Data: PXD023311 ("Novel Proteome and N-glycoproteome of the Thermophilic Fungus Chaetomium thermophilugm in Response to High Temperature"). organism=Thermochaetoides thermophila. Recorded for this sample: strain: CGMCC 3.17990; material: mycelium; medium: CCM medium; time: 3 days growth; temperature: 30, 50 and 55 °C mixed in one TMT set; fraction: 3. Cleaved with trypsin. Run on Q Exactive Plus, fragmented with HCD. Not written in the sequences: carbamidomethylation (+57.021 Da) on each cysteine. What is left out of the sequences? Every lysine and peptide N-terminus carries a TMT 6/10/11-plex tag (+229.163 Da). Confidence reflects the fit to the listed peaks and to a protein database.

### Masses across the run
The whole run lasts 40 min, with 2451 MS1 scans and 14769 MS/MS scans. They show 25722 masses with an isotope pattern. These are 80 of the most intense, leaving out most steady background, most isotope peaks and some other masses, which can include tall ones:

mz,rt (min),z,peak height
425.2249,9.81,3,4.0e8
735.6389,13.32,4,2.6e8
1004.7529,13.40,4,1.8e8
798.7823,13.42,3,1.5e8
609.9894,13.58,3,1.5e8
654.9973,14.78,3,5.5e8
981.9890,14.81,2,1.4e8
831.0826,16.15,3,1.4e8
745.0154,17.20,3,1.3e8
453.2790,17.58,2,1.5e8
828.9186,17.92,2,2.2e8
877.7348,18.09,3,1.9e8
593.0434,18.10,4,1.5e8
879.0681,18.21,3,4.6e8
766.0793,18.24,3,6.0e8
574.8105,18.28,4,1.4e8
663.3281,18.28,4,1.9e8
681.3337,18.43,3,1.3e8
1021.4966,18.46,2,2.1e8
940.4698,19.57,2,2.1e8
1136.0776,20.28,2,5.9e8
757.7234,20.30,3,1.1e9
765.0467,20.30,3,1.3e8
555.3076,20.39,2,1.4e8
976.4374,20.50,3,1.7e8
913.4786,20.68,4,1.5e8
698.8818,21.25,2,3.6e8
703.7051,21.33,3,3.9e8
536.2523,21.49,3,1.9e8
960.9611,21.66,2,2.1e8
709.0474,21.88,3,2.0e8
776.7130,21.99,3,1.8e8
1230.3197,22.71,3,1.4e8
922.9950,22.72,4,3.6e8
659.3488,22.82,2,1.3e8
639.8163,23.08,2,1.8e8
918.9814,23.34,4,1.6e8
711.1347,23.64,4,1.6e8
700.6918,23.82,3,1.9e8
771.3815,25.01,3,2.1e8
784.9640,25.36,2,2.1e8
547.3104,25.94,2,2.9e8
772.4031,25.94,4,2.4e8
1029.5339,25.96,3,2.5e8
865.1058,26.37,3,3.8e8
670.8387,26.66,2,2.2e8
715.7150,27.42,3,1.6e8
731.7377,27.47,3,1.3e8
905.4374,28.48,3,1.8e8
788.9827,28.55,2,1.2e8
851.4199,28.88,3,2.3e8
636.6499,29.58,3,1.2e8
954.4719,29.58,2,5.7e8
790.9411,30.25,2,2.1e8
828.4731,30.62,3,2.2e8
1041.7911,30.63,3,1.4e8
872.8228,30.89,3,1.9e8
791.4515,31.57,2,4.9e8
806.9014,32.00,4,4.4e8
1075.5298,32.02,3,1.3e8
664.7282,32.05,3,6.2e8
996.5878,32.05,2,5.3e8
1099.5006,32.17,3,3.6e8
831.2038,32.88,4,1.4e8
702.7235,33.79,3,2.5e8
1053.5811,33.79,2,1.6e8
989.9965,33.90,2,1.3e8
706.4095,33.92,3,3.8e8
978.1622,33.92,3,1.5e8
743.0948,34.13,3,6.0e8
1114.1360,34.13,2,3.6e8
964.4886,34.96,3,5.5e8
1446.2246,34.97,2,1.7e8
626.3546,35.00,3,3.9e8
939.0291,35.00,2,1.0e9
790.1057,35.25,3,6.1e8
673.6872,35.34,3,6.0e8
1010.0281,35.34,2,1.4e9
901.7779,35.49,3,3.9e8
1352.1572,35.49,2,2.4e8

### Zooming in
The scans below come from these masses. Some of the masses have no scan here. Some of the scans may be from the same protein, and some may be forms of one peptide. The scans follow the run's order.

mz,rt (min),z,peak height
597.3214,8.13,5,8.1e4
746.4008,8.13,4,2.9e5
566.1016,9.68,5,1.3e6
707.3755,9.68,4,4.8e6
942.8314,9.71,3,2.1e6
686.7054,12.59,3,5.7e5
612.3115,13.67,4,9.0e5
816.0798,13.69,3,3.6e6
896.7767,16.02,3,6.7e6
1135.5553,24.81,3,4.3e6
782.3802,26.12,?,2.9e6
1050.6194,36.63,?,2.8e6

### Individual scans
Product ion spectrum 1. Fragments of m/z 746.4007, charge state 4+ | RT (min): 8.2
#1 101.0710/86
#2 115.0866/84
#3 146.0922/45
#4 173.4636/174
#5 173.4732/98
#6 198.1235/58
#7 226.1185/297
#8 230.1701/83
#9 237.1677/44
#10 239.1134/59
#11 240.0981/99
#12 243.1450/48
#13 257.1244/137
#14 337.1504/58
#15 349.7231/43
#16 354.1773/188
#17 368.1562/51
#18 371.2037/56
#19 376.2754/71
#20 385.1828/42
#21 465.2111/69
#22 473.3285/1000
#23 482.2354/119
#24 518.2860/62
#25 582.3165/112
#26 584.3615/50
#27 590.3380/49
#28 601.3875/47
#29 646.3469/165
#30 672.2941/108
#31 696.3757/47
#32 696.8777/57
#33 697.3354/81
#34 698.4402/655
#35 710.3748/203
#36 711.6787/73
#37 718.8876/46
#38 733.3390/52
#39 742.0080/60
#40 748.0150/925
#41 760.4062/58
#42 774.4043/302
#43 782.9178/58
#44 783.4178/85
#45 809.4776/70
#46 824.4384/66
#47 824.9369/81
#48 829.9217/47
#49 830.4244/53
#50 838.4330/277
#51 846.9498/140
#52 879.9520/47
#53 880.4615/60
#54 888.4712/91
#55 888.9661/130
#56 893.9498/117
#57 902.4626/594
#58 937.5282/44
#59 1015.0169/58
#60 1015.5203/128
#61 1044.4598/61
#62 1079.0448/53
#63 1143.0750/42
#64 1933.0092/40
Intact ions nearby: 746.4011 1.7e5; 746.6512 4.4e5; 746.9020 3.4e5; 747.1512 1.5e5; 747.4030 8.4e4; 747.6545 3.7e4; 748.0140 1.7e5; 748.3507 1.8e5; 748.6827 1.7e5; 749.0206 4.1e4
Peak assignments: Q immonium = 101.0710; int(QP-CO) = 198.1235; int(QP) = 226.1185; tag ion = 230.1701; y2++ = 237.1677; int(QQ) = 257.1244; y4++ = 349.7231; int(QQP) = 354.1773; y1 = 376.2754; int(QQQ) = 385.1828; y2 = 473.3285; int(QQQP) = 482.2354; b6++ = 518.2860; b7++ = 582.3165; y3-NH3 = 584.3615; y8++ = 590.3380; y3 = 601.3875; b8++ = 646.3469; y4 = 698.4402; b9++ = 710.3748; b10++ = 774.4043; y5-NH3 = 809.4776; b11-NH3++ = 829.9217; b11-NH3++ isotope = 830.4244; b11++ = 838.4330; b12-NH3++ = 893.9498; b12++ = 902.4626; y6-NH3 = 937.5282; b14++ = 1015.0169; b14++ isotope = 1015.5203; b15++ = 1079.0448; b16++ = 1143.0750
Candidate sequences:
- RHQQQQQQQQQQPQQQPQPK (prob. 99%)

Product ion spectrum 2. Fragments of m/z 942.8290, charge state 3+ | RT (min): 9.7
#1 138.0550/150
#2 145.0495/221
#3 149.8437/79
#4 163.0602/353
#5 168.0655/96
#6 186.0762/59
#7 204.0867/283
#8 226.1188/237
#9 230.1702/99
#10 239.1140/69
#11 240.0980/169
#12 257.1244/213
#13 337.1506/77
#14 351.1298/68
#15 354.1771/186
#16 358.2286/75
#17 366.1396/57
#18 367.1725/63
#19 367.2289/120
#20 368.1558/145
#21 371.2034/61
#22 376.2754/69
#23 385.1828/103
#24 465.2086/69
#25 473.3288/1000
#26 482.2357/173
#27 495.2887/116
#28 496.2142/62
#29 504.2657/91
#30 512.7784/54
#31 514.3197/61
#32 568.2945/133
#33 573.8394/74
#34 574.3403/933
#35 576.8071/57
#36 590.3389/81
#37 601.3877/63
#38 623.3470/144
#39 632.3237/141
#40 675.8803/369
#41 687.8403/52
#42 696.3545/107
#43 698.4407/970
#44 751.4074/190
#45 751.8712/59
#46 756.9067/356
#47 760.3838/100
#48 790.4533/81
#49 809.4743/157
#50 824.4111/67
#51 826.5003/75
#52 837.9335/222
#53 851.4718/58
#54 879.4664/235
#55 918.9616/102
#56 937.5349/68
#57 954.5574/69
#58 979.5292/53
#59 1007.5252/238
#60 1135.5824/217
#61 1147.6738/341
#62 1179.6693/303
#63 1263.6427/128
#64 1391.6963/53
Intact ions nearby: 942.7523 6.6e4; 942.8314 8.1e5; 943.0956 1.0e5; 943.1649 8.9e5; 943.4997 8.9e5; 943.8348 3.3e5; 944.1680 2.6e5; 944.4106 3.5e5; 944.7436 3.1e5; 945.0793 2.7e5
Against scan 1, this peptide measures about 156.11 Da lighter. Recurring here: scan 1's y1, y2, y3, y4 and y8++. Moved by the same mass, divided by the ion's charge: that scan's b7++ to 504.2657 (b6++ here), b8++ to 568.2945 (b7++ here), b9++ to 632.3237 (b8++ here), b10++ to 696.3545 (b9++ here), b11++ to 760.3838 (b10++ here).
Peak assignments: int(QP) = 226.1188; tag ion = 230.1702; int(QQ) = 257.1244; int(QQP) = 354.1771; b1 = 367.2289; y1 = 376.2754; int(QQQ) = 385.1828; y2 = 473.3288; int(QQQP) = 482.2357; b2 = 495.2887; b6++ = 504.2657; b7++ = 568.2945; y8++ = 590.3389; y3 = 601.3877; b3 = 623.3470; b8++ = 632.3237; b9-NH3++ = 687.8403; b9++ = 696.3545; y4 = 698.4407; b4 = 751.4074; b10-NH3++ = 751.8712; b10++ = 760.3838; y5-NH3 = 809.4743; b11++ = 824.4111; y5 = 826.5003; a5 = 851.4718; b5 = 879.4664; y6-NH3 = 937.5349; y6 = 954.5574; a6 = 979.5292; b6 = 1007.5252; b7 = 1135.5824; y8 = 1179.6693; b8 = 1263.6427; b9 = 1391.6963
Candidate sequences:
- HQQQQQQQQQQPQQQPQPK (prob. 99%)

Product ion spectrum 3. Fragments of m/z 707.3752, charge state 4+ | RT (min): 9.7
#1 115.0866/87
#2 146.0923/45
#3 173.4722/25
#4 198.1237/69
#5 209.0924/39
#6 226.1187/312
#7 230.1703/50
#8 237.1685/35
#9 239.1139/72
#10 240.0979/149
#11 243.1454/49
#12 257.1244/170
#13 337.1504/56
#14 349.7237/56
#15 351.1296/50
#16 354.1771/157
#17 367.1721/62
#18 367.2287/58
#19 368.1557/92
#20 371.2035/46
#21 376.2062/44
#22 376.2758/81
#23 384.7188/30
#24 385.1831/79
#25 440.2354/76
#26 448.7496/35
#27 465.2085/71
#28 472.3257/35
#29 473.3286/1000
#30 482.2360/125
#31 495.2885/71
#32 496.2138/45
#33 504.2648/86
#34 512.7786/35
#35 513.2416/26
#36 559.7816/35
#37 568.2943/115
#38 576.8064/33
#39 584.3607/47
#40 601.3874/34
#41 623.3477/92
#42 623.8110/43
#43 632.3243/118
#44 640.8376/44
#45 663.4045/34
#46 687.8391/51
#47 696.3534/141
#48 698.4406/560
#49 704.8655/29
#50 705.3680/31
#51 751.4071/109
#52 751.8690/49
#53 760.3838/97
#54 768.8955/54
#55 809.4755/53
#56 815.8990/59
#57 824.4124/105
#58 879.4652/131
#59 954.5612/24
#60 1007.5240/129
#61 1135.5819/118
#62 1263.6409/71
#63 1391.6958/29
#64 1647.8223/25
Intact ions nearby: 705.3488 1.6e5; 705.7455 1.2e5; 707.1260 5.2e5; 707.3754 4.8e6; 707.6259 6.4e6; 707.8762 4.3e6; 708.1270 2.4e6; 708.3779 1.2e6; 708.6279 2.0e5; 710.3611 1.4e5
Same neutral mass as scan 2, in a different charge state and at about the same time. Shared peaks include that scan's b9++, b10++, b11++, y1, y2, y3, y4 and y6.
Peak assignments: int(QP-CO) = 198.1237; int(QP) = 226.1187; tag ion = 230.1703; y2++ = 237.1685; int(QQ) = 257.1244; y4++ = 349.7237; int(QQP) = 354.1771; b1 = 367.2287; b4++ = 376.2062; y1 = 376.2758; int(QQQ) = 385.1831; b5++ = 440.2354; y2 = 473.3286; int(QQQP) = 482.2360; b2 = 495.2885; b6++ = 504.2648; int(QQQQ) = 513.2416; b7-NH3++ = 559.7816; b7++ = 568.2943; y3-NH3 = 584.3607; y3 = 601.3874; b3 = 623.3477; b8-NH3++ = 623.8110; b8++ = 632.3243; b9-NH3++ = 687.8391; b9++ = 696.3534; y4 = 698.4406; b4 = 751.4071; b10-NH3++ = 751.8690; b10++ = 760.3838; y5-NH3 = 809.4755; b11-NH3++ = 815.8990; b11++ = 824.4124; b5 = 879.4652; y6 = 954.5612; b6 = 1007.5240; b7 = 1135.5819; b8 = 1263.6409; b9 = 1391.6958; b11 = 1647.8223
Candidate sequences:
- HQQQQQQQQQQPQQQPQPK (prob. 99%)

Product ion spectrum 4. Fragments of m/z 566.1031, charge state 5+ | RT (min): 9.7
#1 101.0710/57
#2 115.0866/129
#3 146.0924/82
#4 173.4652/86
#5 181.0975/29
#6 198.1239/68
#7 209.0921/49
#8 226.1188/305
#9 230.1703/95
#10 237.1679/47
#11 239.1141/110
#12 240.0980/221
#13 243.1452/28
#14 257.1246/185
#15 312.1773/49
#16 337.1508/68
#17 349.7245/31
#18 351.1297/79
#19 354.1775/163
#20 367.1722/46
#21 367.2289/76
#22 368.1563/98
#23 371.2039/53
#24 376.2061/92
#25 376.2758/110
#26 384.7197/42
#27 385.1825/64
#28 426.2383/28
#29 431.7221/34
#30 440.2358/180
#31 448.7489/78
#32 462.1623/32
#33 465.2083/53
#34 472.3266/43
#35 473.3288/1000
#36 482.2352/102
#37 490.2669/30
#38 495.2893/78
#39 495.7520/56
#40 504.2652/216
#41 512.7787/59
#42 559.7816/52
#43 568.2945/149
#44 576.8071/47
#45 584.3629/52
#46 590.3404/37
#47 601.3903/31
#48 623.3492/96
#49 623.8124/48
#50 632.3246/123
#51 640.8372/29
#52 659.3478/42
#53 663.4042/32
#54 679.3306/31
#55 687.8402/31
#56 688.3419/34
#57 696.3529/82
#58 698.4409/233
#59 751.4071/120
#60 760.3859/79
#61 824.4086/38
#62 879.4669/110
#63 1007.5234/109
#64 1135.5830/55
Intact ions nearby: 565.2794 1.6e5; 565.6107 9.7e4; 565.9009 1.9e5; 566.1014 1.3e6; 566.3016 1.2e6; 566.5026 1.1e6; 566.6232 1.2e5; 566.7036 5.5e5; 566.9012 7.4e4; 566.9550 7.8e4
The same neutral mass as scan 3, at another charge and at about the same time. Recurring here: scan 3's b10++, b11++, y1, y2, y2++, y3, y4 and y4++.
Peak assignments: Q immonium = 101.0710; int(QP-CO) = 198.1239; int(QP) = 226.1188; tag ion = 230.1703; y2++ = 237.1679; int(QQ) = 257.1246; b3++ = 312.1773; y4++ = 349.7245; int(QQP) = 354.1775; b1 = 367.2289; b4++ = 376.2061; y1 = 376.2758; int(QQQ) = 385.1825; b5-NH3++ = 431.7221; b5++ = 440.2358; y2 = 473.3288; int(QQQP) = 482.2352; b2 = 495.2893; b6-NH3++ = 495.7520; b6++ = 504.2652; b7-NH3++ = 559.7816; b7++ = 568.2945; y3-NH3 = 584.3629; y8++ = 590.3404; y3 = 601.3903; b3 = 623.3492; b8-NH3++ = 623.8124; b8++ = 632.3246; b9-NH3++ = 687.8402; b9-NH3++ isotope = 688.3419; b9++ = 696.3529; y4 = 698.4409; b4 = 751.4071; b10++ = 760.3859; b11++ = 824.4086; b5 = 879.4669; b6 = 1007.5234; b7 = 1135.5830
Candidate sequences:
- HQQQQQQQQQQPQQQPQPK (prob. 99%)

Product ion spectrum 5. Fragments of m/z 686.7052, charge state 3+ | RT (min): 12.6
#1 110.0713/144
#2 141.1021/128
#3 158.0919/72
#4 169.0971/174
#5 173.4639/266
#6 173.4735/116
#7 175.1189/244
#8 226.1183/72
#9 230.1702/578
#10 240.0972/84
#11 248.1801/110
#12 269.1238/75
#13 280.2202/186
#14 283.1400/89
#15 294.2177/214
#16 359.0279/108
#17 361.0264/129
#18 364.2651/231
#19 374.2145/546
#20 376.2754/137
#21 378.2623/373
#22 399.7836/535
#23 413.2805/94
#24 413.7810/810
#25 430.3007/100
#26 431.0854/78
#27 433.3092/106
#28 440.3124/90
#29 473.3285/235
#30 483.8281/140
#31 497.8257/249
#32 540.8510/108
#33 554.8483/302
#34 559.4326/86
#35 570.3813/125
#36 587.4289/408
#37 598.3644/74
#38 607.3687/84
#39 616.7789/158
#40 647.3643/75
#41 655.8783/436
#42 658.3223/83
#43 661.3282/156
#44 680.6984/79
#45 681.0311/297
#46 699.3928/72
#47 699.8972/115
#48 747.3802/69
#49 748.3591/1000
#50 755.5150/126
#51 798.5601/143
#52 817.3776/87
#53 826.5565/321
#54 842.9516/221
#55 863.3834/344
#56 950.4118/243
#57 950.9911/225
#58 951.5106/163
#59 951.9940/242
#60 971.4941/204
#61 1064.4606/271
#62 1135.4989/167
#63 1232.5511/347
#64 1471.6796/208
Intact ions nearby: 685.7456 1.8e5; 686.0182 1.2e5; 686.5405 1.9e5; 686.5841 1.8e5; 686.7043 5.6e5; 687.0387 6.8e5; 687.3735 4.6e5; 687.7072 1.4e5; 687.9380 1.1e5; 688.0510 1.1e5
Peak assignments: int(PA-CO) = 141.1021; y1-NH3 = 158.0919; int(PA) = 169.0971; y1 = 175.1189; tag ion = 230.1702; int(PAN) = 283.1400; b1++ = 294.2177; y3 = 374.2145; b3++ = 378.2623; b4++ = 413.7810; b6++ = 497.8257; b7++ = 554.8483; a1 = 559.4326; b1 = 587.4289; b8++ = 598.3644; y12++ = 616.7789; b9-NH3++ = 647.3643; b9++ = 655.8783; y6 = 661.3282; p-H2O+++ = 680.6984; p-NH3+++ = 681.0311; b10++ = 699.3928; b10++ isotope = 699.8972; y7 = 748.3591; b3 = 755.5150; a4 = 798.5601; b4 = 826.5565; b13++ = 842.9516; y8 = 863.3834; y9 = 950.4118; y10 = 1064.4606; y11 = 1135.4989; y12 = 1232.5511; y15 = 1471.6796
Candidate sequences:
- KPAAPANSN(deam)STADQAR (prob. 99%)

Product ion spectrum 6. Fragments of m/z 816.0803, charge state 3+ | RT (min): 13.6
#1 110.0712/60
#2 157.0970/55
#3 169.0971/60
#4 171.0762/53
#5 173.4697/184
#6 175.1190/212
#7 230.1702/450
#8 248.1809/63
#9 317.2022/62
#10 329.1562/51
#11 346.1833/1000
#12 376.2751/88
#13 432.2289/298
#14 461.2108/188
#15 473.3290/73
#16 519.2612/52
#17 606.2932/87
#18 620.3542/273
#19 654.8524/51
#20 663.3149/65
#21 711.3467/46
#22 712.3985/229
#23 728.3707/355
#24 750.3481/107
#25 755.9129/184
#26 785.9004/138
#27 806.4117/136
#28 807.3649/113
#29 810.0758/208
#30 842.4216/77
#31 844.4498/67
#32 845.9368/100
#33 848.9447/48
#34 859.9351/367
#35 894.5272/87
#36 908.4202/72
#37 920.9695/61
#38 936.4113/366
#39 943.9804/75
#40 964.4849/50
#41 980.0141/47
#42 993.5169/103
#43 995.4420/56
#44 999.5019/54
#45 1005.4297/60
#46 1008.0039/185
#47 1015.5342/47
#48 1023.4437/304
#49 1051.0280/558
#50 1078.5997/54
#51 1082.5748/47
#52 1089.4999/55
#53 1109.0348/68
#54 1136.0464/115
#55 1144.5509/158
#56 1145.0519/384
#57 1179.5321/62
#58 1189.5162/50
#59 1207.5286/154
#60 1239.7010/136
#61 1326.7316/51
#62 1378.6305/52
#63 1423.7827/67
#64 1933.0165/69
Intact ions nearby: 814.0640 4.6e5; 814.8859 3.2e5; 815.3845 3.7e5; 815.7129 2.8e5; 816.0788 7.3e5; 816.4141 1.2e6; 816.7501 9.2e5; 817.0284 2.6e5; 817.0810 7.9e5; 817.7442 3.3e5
Peak assignments: int(PA) = 169.0971; y1 = 175.1190; tag ion = 230.1702; b1 = 317.2022; y3-NH3 = 329.1562; y3 = 346.1833; b2 = 432.2289; y4 = 461.2108; b3 = 519.2612; b4 = 606.2932; y10++ = 620.3542; b5 = 663.3149; y7-NH3 = 711.3467; y12++ = 712.3985; y7 = 728.3707; b6 = 750.3481; y13++ = 755.9129; b7 = 807.3649; p-H2O+++ = 810.0758; y15++ = 848.9447; b14++ = 859.9351; a8 = 908.4202; y17++ = 920.9695; b8 = 936.4113; b16++ = 943.9804; y18++ = 964.4849; b17++ = 993.5169; a9 = 995.4420; b9-H2O = 1005.4297; y19++ = 1008.0039; b9 = 1023.4437; b18++ = 1051.0280; a11 = 1179.5321; b11-H2O = 1189.5162; b11 = 1207.5286; y10 = 1239.7010; y11 = 1326.7316; y12 = 1423.7827
Candidate sequences:
- SDSSGSGESPSPGKPAVN(deam)GNR (prob. 99%)

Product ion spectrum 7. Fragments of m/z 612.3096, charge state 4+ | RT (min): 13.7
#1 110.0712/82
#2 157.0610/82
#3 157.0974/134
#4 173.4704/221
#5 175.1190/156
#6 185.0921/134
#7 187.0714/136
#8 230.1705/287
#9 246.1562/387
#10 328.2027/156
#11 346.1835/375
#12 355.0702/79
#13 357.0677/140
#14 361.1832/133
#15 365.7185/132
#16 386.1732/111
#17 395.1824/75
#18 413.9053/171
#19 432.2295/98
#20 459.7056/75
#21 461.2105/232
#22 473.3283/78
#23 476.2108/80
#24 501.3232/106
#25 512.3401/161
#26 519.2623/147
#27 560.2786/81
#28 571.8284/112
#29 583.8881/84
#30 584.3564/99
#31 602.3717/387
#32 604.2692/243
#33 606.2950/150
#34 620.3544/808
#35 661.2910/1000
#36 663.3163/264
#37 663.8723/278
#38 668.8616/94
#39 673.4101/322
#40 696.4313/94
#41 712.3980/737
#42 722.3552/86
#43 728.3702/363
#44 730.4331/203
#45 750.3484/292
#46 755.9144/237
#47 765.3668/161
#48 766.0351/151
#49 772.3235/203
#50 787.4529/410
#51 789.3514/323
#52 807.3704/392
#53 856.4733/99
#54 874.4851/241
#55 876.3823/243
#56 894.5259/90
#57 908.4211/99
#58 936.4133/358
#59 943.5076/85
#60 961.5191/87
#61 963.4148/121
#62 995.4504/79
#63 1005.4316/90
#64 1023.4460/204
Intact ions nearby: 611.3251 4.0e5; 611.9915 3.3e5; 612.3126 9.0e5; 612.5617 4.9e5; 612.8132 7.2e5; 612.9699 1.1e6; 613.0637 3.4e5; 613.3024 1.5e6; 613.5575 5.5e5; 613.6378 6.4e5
Same neutral mass as scan 6, at another charge and at about the same time. Recurring here: that scan's b9, y1, y3, y4, y7, y10++, y12++ and y13++.
Peak assignments: int(SP-CO) = 157.0974; y1 = 175.1190; int(SP) = 185.0921; int(GE) = 187.0714; tag ion = 230.1705; y3 = 346.1835; y10+++ = 413.9053; b2 = 432.2295; y4 = 461.2105; int(PGK) = 512.3401; b3 = 519.2623; y5 = 560.2786; y9++ = 571.8284; b4 = 606.2950; y10++ = 620.3544; b5 = 663.3163; y11++ = 663.8723; y12++ = 712.3980; a6 = 722.3552; y7 = 728.3702; b6 = 750.3484; y13++ = 755.9144; b7 = 807.3704; a8 = 908.4211; b8 = 936.4133; a9 = 995.4504; b9-H2O = 1005.4316; b9 = 1023.4460
Candidate sequences:
- SDSSGSGESPSPGKPAVN(deam)GNR (prob. 99%)

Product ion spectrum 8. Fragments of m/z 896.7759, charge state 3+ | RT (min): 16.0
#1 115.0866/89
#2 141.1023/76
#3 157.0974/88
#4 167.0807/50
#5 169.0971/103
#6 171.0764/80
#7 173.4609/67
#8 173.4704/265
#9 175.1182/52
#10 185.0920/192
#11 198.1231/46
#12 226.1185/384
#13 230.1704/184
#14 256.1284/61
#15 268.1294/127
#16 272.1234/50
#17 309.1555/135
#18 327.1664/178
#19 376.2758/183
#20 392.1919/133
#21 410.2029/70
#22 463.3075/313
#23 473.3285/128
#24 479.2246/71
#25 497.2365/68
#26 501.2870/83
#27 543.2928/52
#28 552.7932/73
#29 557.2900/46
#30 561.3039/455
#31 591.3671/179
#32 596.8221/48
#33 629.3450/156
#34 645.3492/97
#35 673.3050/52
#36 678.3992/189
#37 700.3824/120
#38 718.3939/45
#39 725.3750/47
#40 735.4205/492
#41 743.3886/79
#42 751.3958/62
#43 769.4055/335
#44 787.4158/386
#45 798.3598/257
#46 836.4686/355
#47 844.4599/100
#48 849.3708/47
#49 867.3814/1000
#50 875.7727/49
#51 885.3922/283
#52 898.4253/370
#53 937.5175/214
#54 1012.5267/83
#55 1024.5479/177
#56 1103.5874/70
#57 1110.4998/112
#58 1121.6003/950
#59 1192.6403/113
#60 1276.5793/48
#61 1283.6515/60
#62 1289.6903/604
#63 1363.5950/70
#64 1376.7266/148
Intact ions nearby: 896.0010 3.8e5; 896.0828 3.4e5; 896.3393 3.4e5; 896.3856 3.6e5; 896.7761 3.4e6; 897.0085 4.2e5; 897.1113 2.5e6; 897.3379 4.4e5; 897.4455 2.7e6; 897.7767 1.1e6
Peak assignments: int(PA-CO) = 141.1023; int(SP-CO) = 157.0974; int(SP-H2O) = 167.0807; int(PA) = 169.0971; int(SP) = 185.0920; int(PQ-CO) = 198.1231; int(PQ) = 226.1185; tag ion = 230.1704; int(ASP) = 256.1284; int(PQT-H2O) = 309.1555; int(PQT) = 327.1664; y1 = 376.2758; y2 = 463.3075; b3-H3PO4 = 501.2870; y9-NH3++ = 552.7932; y9++ = 561.3039; y3 = 591.3671; y10++ = 596.8221; b4-H3PO4 = 629.3450; y11++ = 645.3492; y4 = 678.3992; b5-H3PO4 = 700.3824; y5-NH3 = 718.3939; y5 = 735.4205; b6-H3PO4 = 787.4158; b5 = 798.3598; y6 = 836.4686; b6-H2O = 867.3814; b6 = 885.3922; y7 = 937.5175; b8-H3PO4 = 1012.5267; y8 = 1024.5479; y9-H2O = 1103.5874; b8 = 1110.4998; y9 = 1121.6003; y10 = 1192.6403; y11 = 1289.6903; y12 = 1376.7266
Candidate sequences:
- TTS(ph)QASPQTTSPAPSTTGSQSK (prob. 70%)
- TT(ph)SQASPQTTSPAPSTTGSQSK (prob. 20%)
- T(ph)TSQASPQTTSPAPSTTGSQSK (prob. 10%)
Too few site-determining ions to place the modification firmly.

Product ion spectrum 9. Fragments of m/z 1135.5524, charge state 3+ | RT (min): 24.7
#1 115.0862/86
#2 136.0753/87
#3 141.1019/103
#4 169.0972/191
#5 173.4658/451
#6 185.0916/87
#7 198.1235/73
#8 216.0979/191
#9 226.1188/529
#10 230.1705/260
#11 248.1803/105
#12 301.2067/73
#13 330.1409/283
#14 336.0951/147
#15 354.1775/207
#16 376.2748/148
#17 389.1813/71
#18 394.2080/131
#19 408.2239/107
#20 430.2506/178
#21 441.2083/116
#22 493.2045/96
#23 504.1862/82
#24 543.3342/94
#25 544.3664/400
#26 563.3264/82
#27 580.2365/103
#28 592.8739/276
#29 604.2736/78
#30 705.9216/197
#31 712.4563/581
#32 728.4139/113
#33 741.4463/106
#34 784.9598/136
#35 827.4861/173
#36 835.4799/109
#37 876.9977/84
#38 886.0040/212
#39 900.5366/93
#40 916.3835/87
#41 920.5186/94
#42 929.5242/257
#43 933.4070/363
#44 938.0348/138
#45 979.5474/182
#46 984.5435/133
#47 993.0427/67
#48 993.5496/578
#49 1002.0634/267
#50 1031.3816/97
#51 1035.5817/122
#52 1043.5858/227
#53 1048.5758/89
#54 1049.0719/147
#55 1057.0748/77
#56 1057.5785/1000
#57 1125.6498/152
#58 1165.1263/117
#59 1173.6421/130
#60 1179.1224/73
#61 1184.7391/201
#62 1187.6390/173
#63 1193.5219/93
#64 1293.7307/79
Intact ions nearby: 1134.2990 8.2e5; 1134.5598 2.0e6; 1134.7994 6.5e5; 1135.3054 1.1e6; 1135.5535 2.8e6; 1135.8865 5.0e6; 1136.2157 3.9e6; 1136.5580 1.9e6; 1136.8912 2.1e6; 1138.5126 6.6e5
Peak assignments: Y immonium = 136.0753; int(QP-CO) = 198.1235; y2-H3PO4 = 216.0979; int(QP) = 226.1188; tag ion = 230.1705; b1 = 301.2067; y3-H3PO4 = 330.1409; int(QQP) = 354.1775; int(QPY) = 389.1813; b2 = 430.2506; int(SQQP) = 441.2083; y4-H3PO4 = 493.2045; b3 = 543.3342; y5-H3PO4 = 580.2365; b7++ = 592.8739; int(PQQSY) = 604.2736; b9++ = 705.9216; b5 = 728.4139; b10++ = 741.4463; b11++ = 784.9598; b6 = 827.4861; b12++ = 835.4799; b13-H2O++ = 876.9977; b13++ = 886.0040; b14-H2O++ = 920.5186; b14++ = 929.5242; y8-H3PO4 = 933.4070; b15-H2O++ = 984.5435; b15++ = 993.5496; y8 = 1031.3816; b16-H2O++ = 1048.5758; b16-NH3++ = 1049.0719; b16++ = 1057.5785; b18-NH3++ = 1179.1224; b7 = 1184.7391; b18++ = 1187.6390; y10-H3PO4 = 1193.5219
Candidate sequences:
- AELGQVKPEASTTSQQPYPQQSYNS(ph)Q (prob. 98%)

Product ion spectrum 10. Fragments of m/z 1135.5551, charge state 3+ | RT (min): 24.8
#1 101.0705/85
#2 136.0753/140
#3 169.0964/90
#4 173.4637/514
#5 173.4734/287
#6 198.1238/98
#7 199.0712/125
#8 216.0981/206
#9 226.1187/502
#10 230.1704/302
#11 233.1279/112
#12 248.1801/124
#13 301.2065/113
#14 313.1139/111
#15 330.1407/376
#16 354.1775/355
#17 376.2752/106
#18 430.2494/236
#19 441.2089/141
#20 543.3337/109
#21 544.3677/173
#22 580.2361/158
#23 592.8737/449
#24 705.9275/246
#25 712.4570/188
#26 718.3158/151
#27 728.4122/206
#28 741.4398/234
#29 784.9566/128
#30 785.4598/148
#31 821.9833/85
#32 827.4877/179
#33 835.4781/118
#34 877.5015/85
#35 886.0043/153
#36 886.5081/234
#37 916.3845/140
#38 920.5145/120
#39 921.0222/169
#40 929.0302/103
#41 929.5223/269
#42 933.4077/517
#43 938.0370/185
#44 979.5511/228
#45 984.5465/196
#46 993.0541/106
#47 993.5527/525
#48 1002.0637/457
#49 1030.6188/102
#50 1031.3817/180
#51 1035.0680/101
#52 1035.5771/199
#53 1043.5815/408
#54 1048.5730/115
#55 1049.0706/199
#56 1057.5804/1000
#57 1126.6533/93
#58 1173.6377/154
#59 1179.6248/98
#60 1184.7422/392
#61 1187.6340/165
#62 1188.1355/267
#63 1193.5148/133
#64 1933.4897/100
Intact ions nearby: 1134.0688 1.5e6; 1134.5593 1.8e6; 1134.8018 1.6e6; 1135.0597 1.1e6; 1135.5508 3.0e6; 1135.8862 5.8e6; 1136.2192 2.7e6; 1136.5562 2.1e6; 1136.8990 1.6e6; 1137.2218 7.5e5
Same precursor as scan 9 and at about the same time. Recurring here: that scan's b11++, b12++, b13++, b14++, b15++, b16++, b18++ and y8.
Peak assignments: Q immonium = 101.0705; Y immonium = 136.0753; int(QP-CO) = 198.1238; y2-H3PO4 = 216.0981; int(QP) = 226.1187; tag ion = 230.1704; b1 = 301.2065; y3-H3PO4 = 330.1407; int(QQP) = 354.1775; b2 = 430.2494; int(SQQP) = 441.2089; b3 = 543.3337; y5-H3PO4 = 580.2361; b7++ = 592.8737; b9++ = 705.9275; int(PQQSYN) = 718.3158; b5 = 728.4122; b10++ = 741.4398; b11++ = 784.9566; b11++ isotope = 785.4598; b6 = 827.4877; b12++ = 835.4781; b13++ = 886.0043; b13++ isotope = 886.5081; b14-H2O++ = 920.5145; b14-H2O++ isotope = 921.0222; b14++ = 929.5223; y8-H3PO4 = 933.4077; b15-H2O++ = 984.5465; b15++ = 993.5527; y8 = 1031.3817; b16-H2O++ = 1048.5730; b16-NH3++ = 1049.0706; b16++ = 1057.5804; b7 = 1184.7422; b18++ = 1187.6340; b18++ isotope = 1188.1355; y10-H3PO4 = 1193.5148
Candidate sequences:
- AELGQVKPEASTTSQQPYPQQSYNS(ph)Q (prob. 98%)

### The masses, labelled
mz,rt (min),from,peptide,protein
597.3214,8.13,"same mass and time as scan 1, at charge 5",RHQQQQQQQQQQPQQQPQPK,PHD-type domain-containing protein (G0S6H6)
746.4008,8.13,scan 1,RHQQQQQQQQQQPQQQPQPK,PHD-type domain-containing protein (G0S6H6)
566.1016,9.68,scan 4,HQQQQQQQQQQPQQQPQPK,PHD-type domain-containing protein (G0S6H6)
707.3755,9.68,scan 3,HQQQQQQQQQQPQQQPQPK,PHD-type domain-containing protein (G0S6H6)
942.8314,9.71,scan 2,HQQQQQQQQQQPQQQPQPK,PHD-type domain-containing protein (G0S6H6)
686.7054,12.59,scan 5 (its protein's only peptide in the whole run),KPAAPANSN(deam)STADQAR,HTH La-type RNA-binding domain-containing protein (G0S0G5) (rests on one peptide)
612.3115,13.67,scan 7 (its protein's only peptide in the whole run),SDSSGSGESPSPGKPAVN(deam)GNR,Uncharacterized protein (G0S5Z0) (rests on one peptide)
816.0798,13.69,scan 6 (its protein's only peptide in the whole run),SDSSGSGESPSPGKPAVN(deam)GNR,Uncharacterized protein (G0S5Z0) (rests on one peptide)
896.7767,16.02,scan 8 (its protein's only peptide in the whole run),TTS(ph)QASPQTTSPAPSTTGSQSK (site uncertain),HTH La-type RNA-binding domain-containing protein (G0S0G5) (rests on one peptide)
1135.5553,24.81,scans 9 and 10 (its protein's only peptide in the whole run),AELGQVKPEASTTSQQPYPQQSYNS(ph)Q,MARVEL domain-containing protein (G0S864) (rests on one peptide)
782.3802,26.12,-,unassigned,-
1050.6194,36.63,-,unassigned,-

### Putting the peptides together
- Scans 1, 2, 3 and 4: 2 peptides of PHD-type domain-containing protein (CTHT_0034950, G0S6H6, Chaetomium thermophilum). These scans cover residues 821-840 of its 1030 residues.
- Scans 5 and 8: 2 peptides of HTH La-type RNA-binding domain-containing protein (CTHT_0009940, G0S0G5, Chaetomium thermophilum). These scans cover residues 17-38 and 422-437 of its 1051 residues.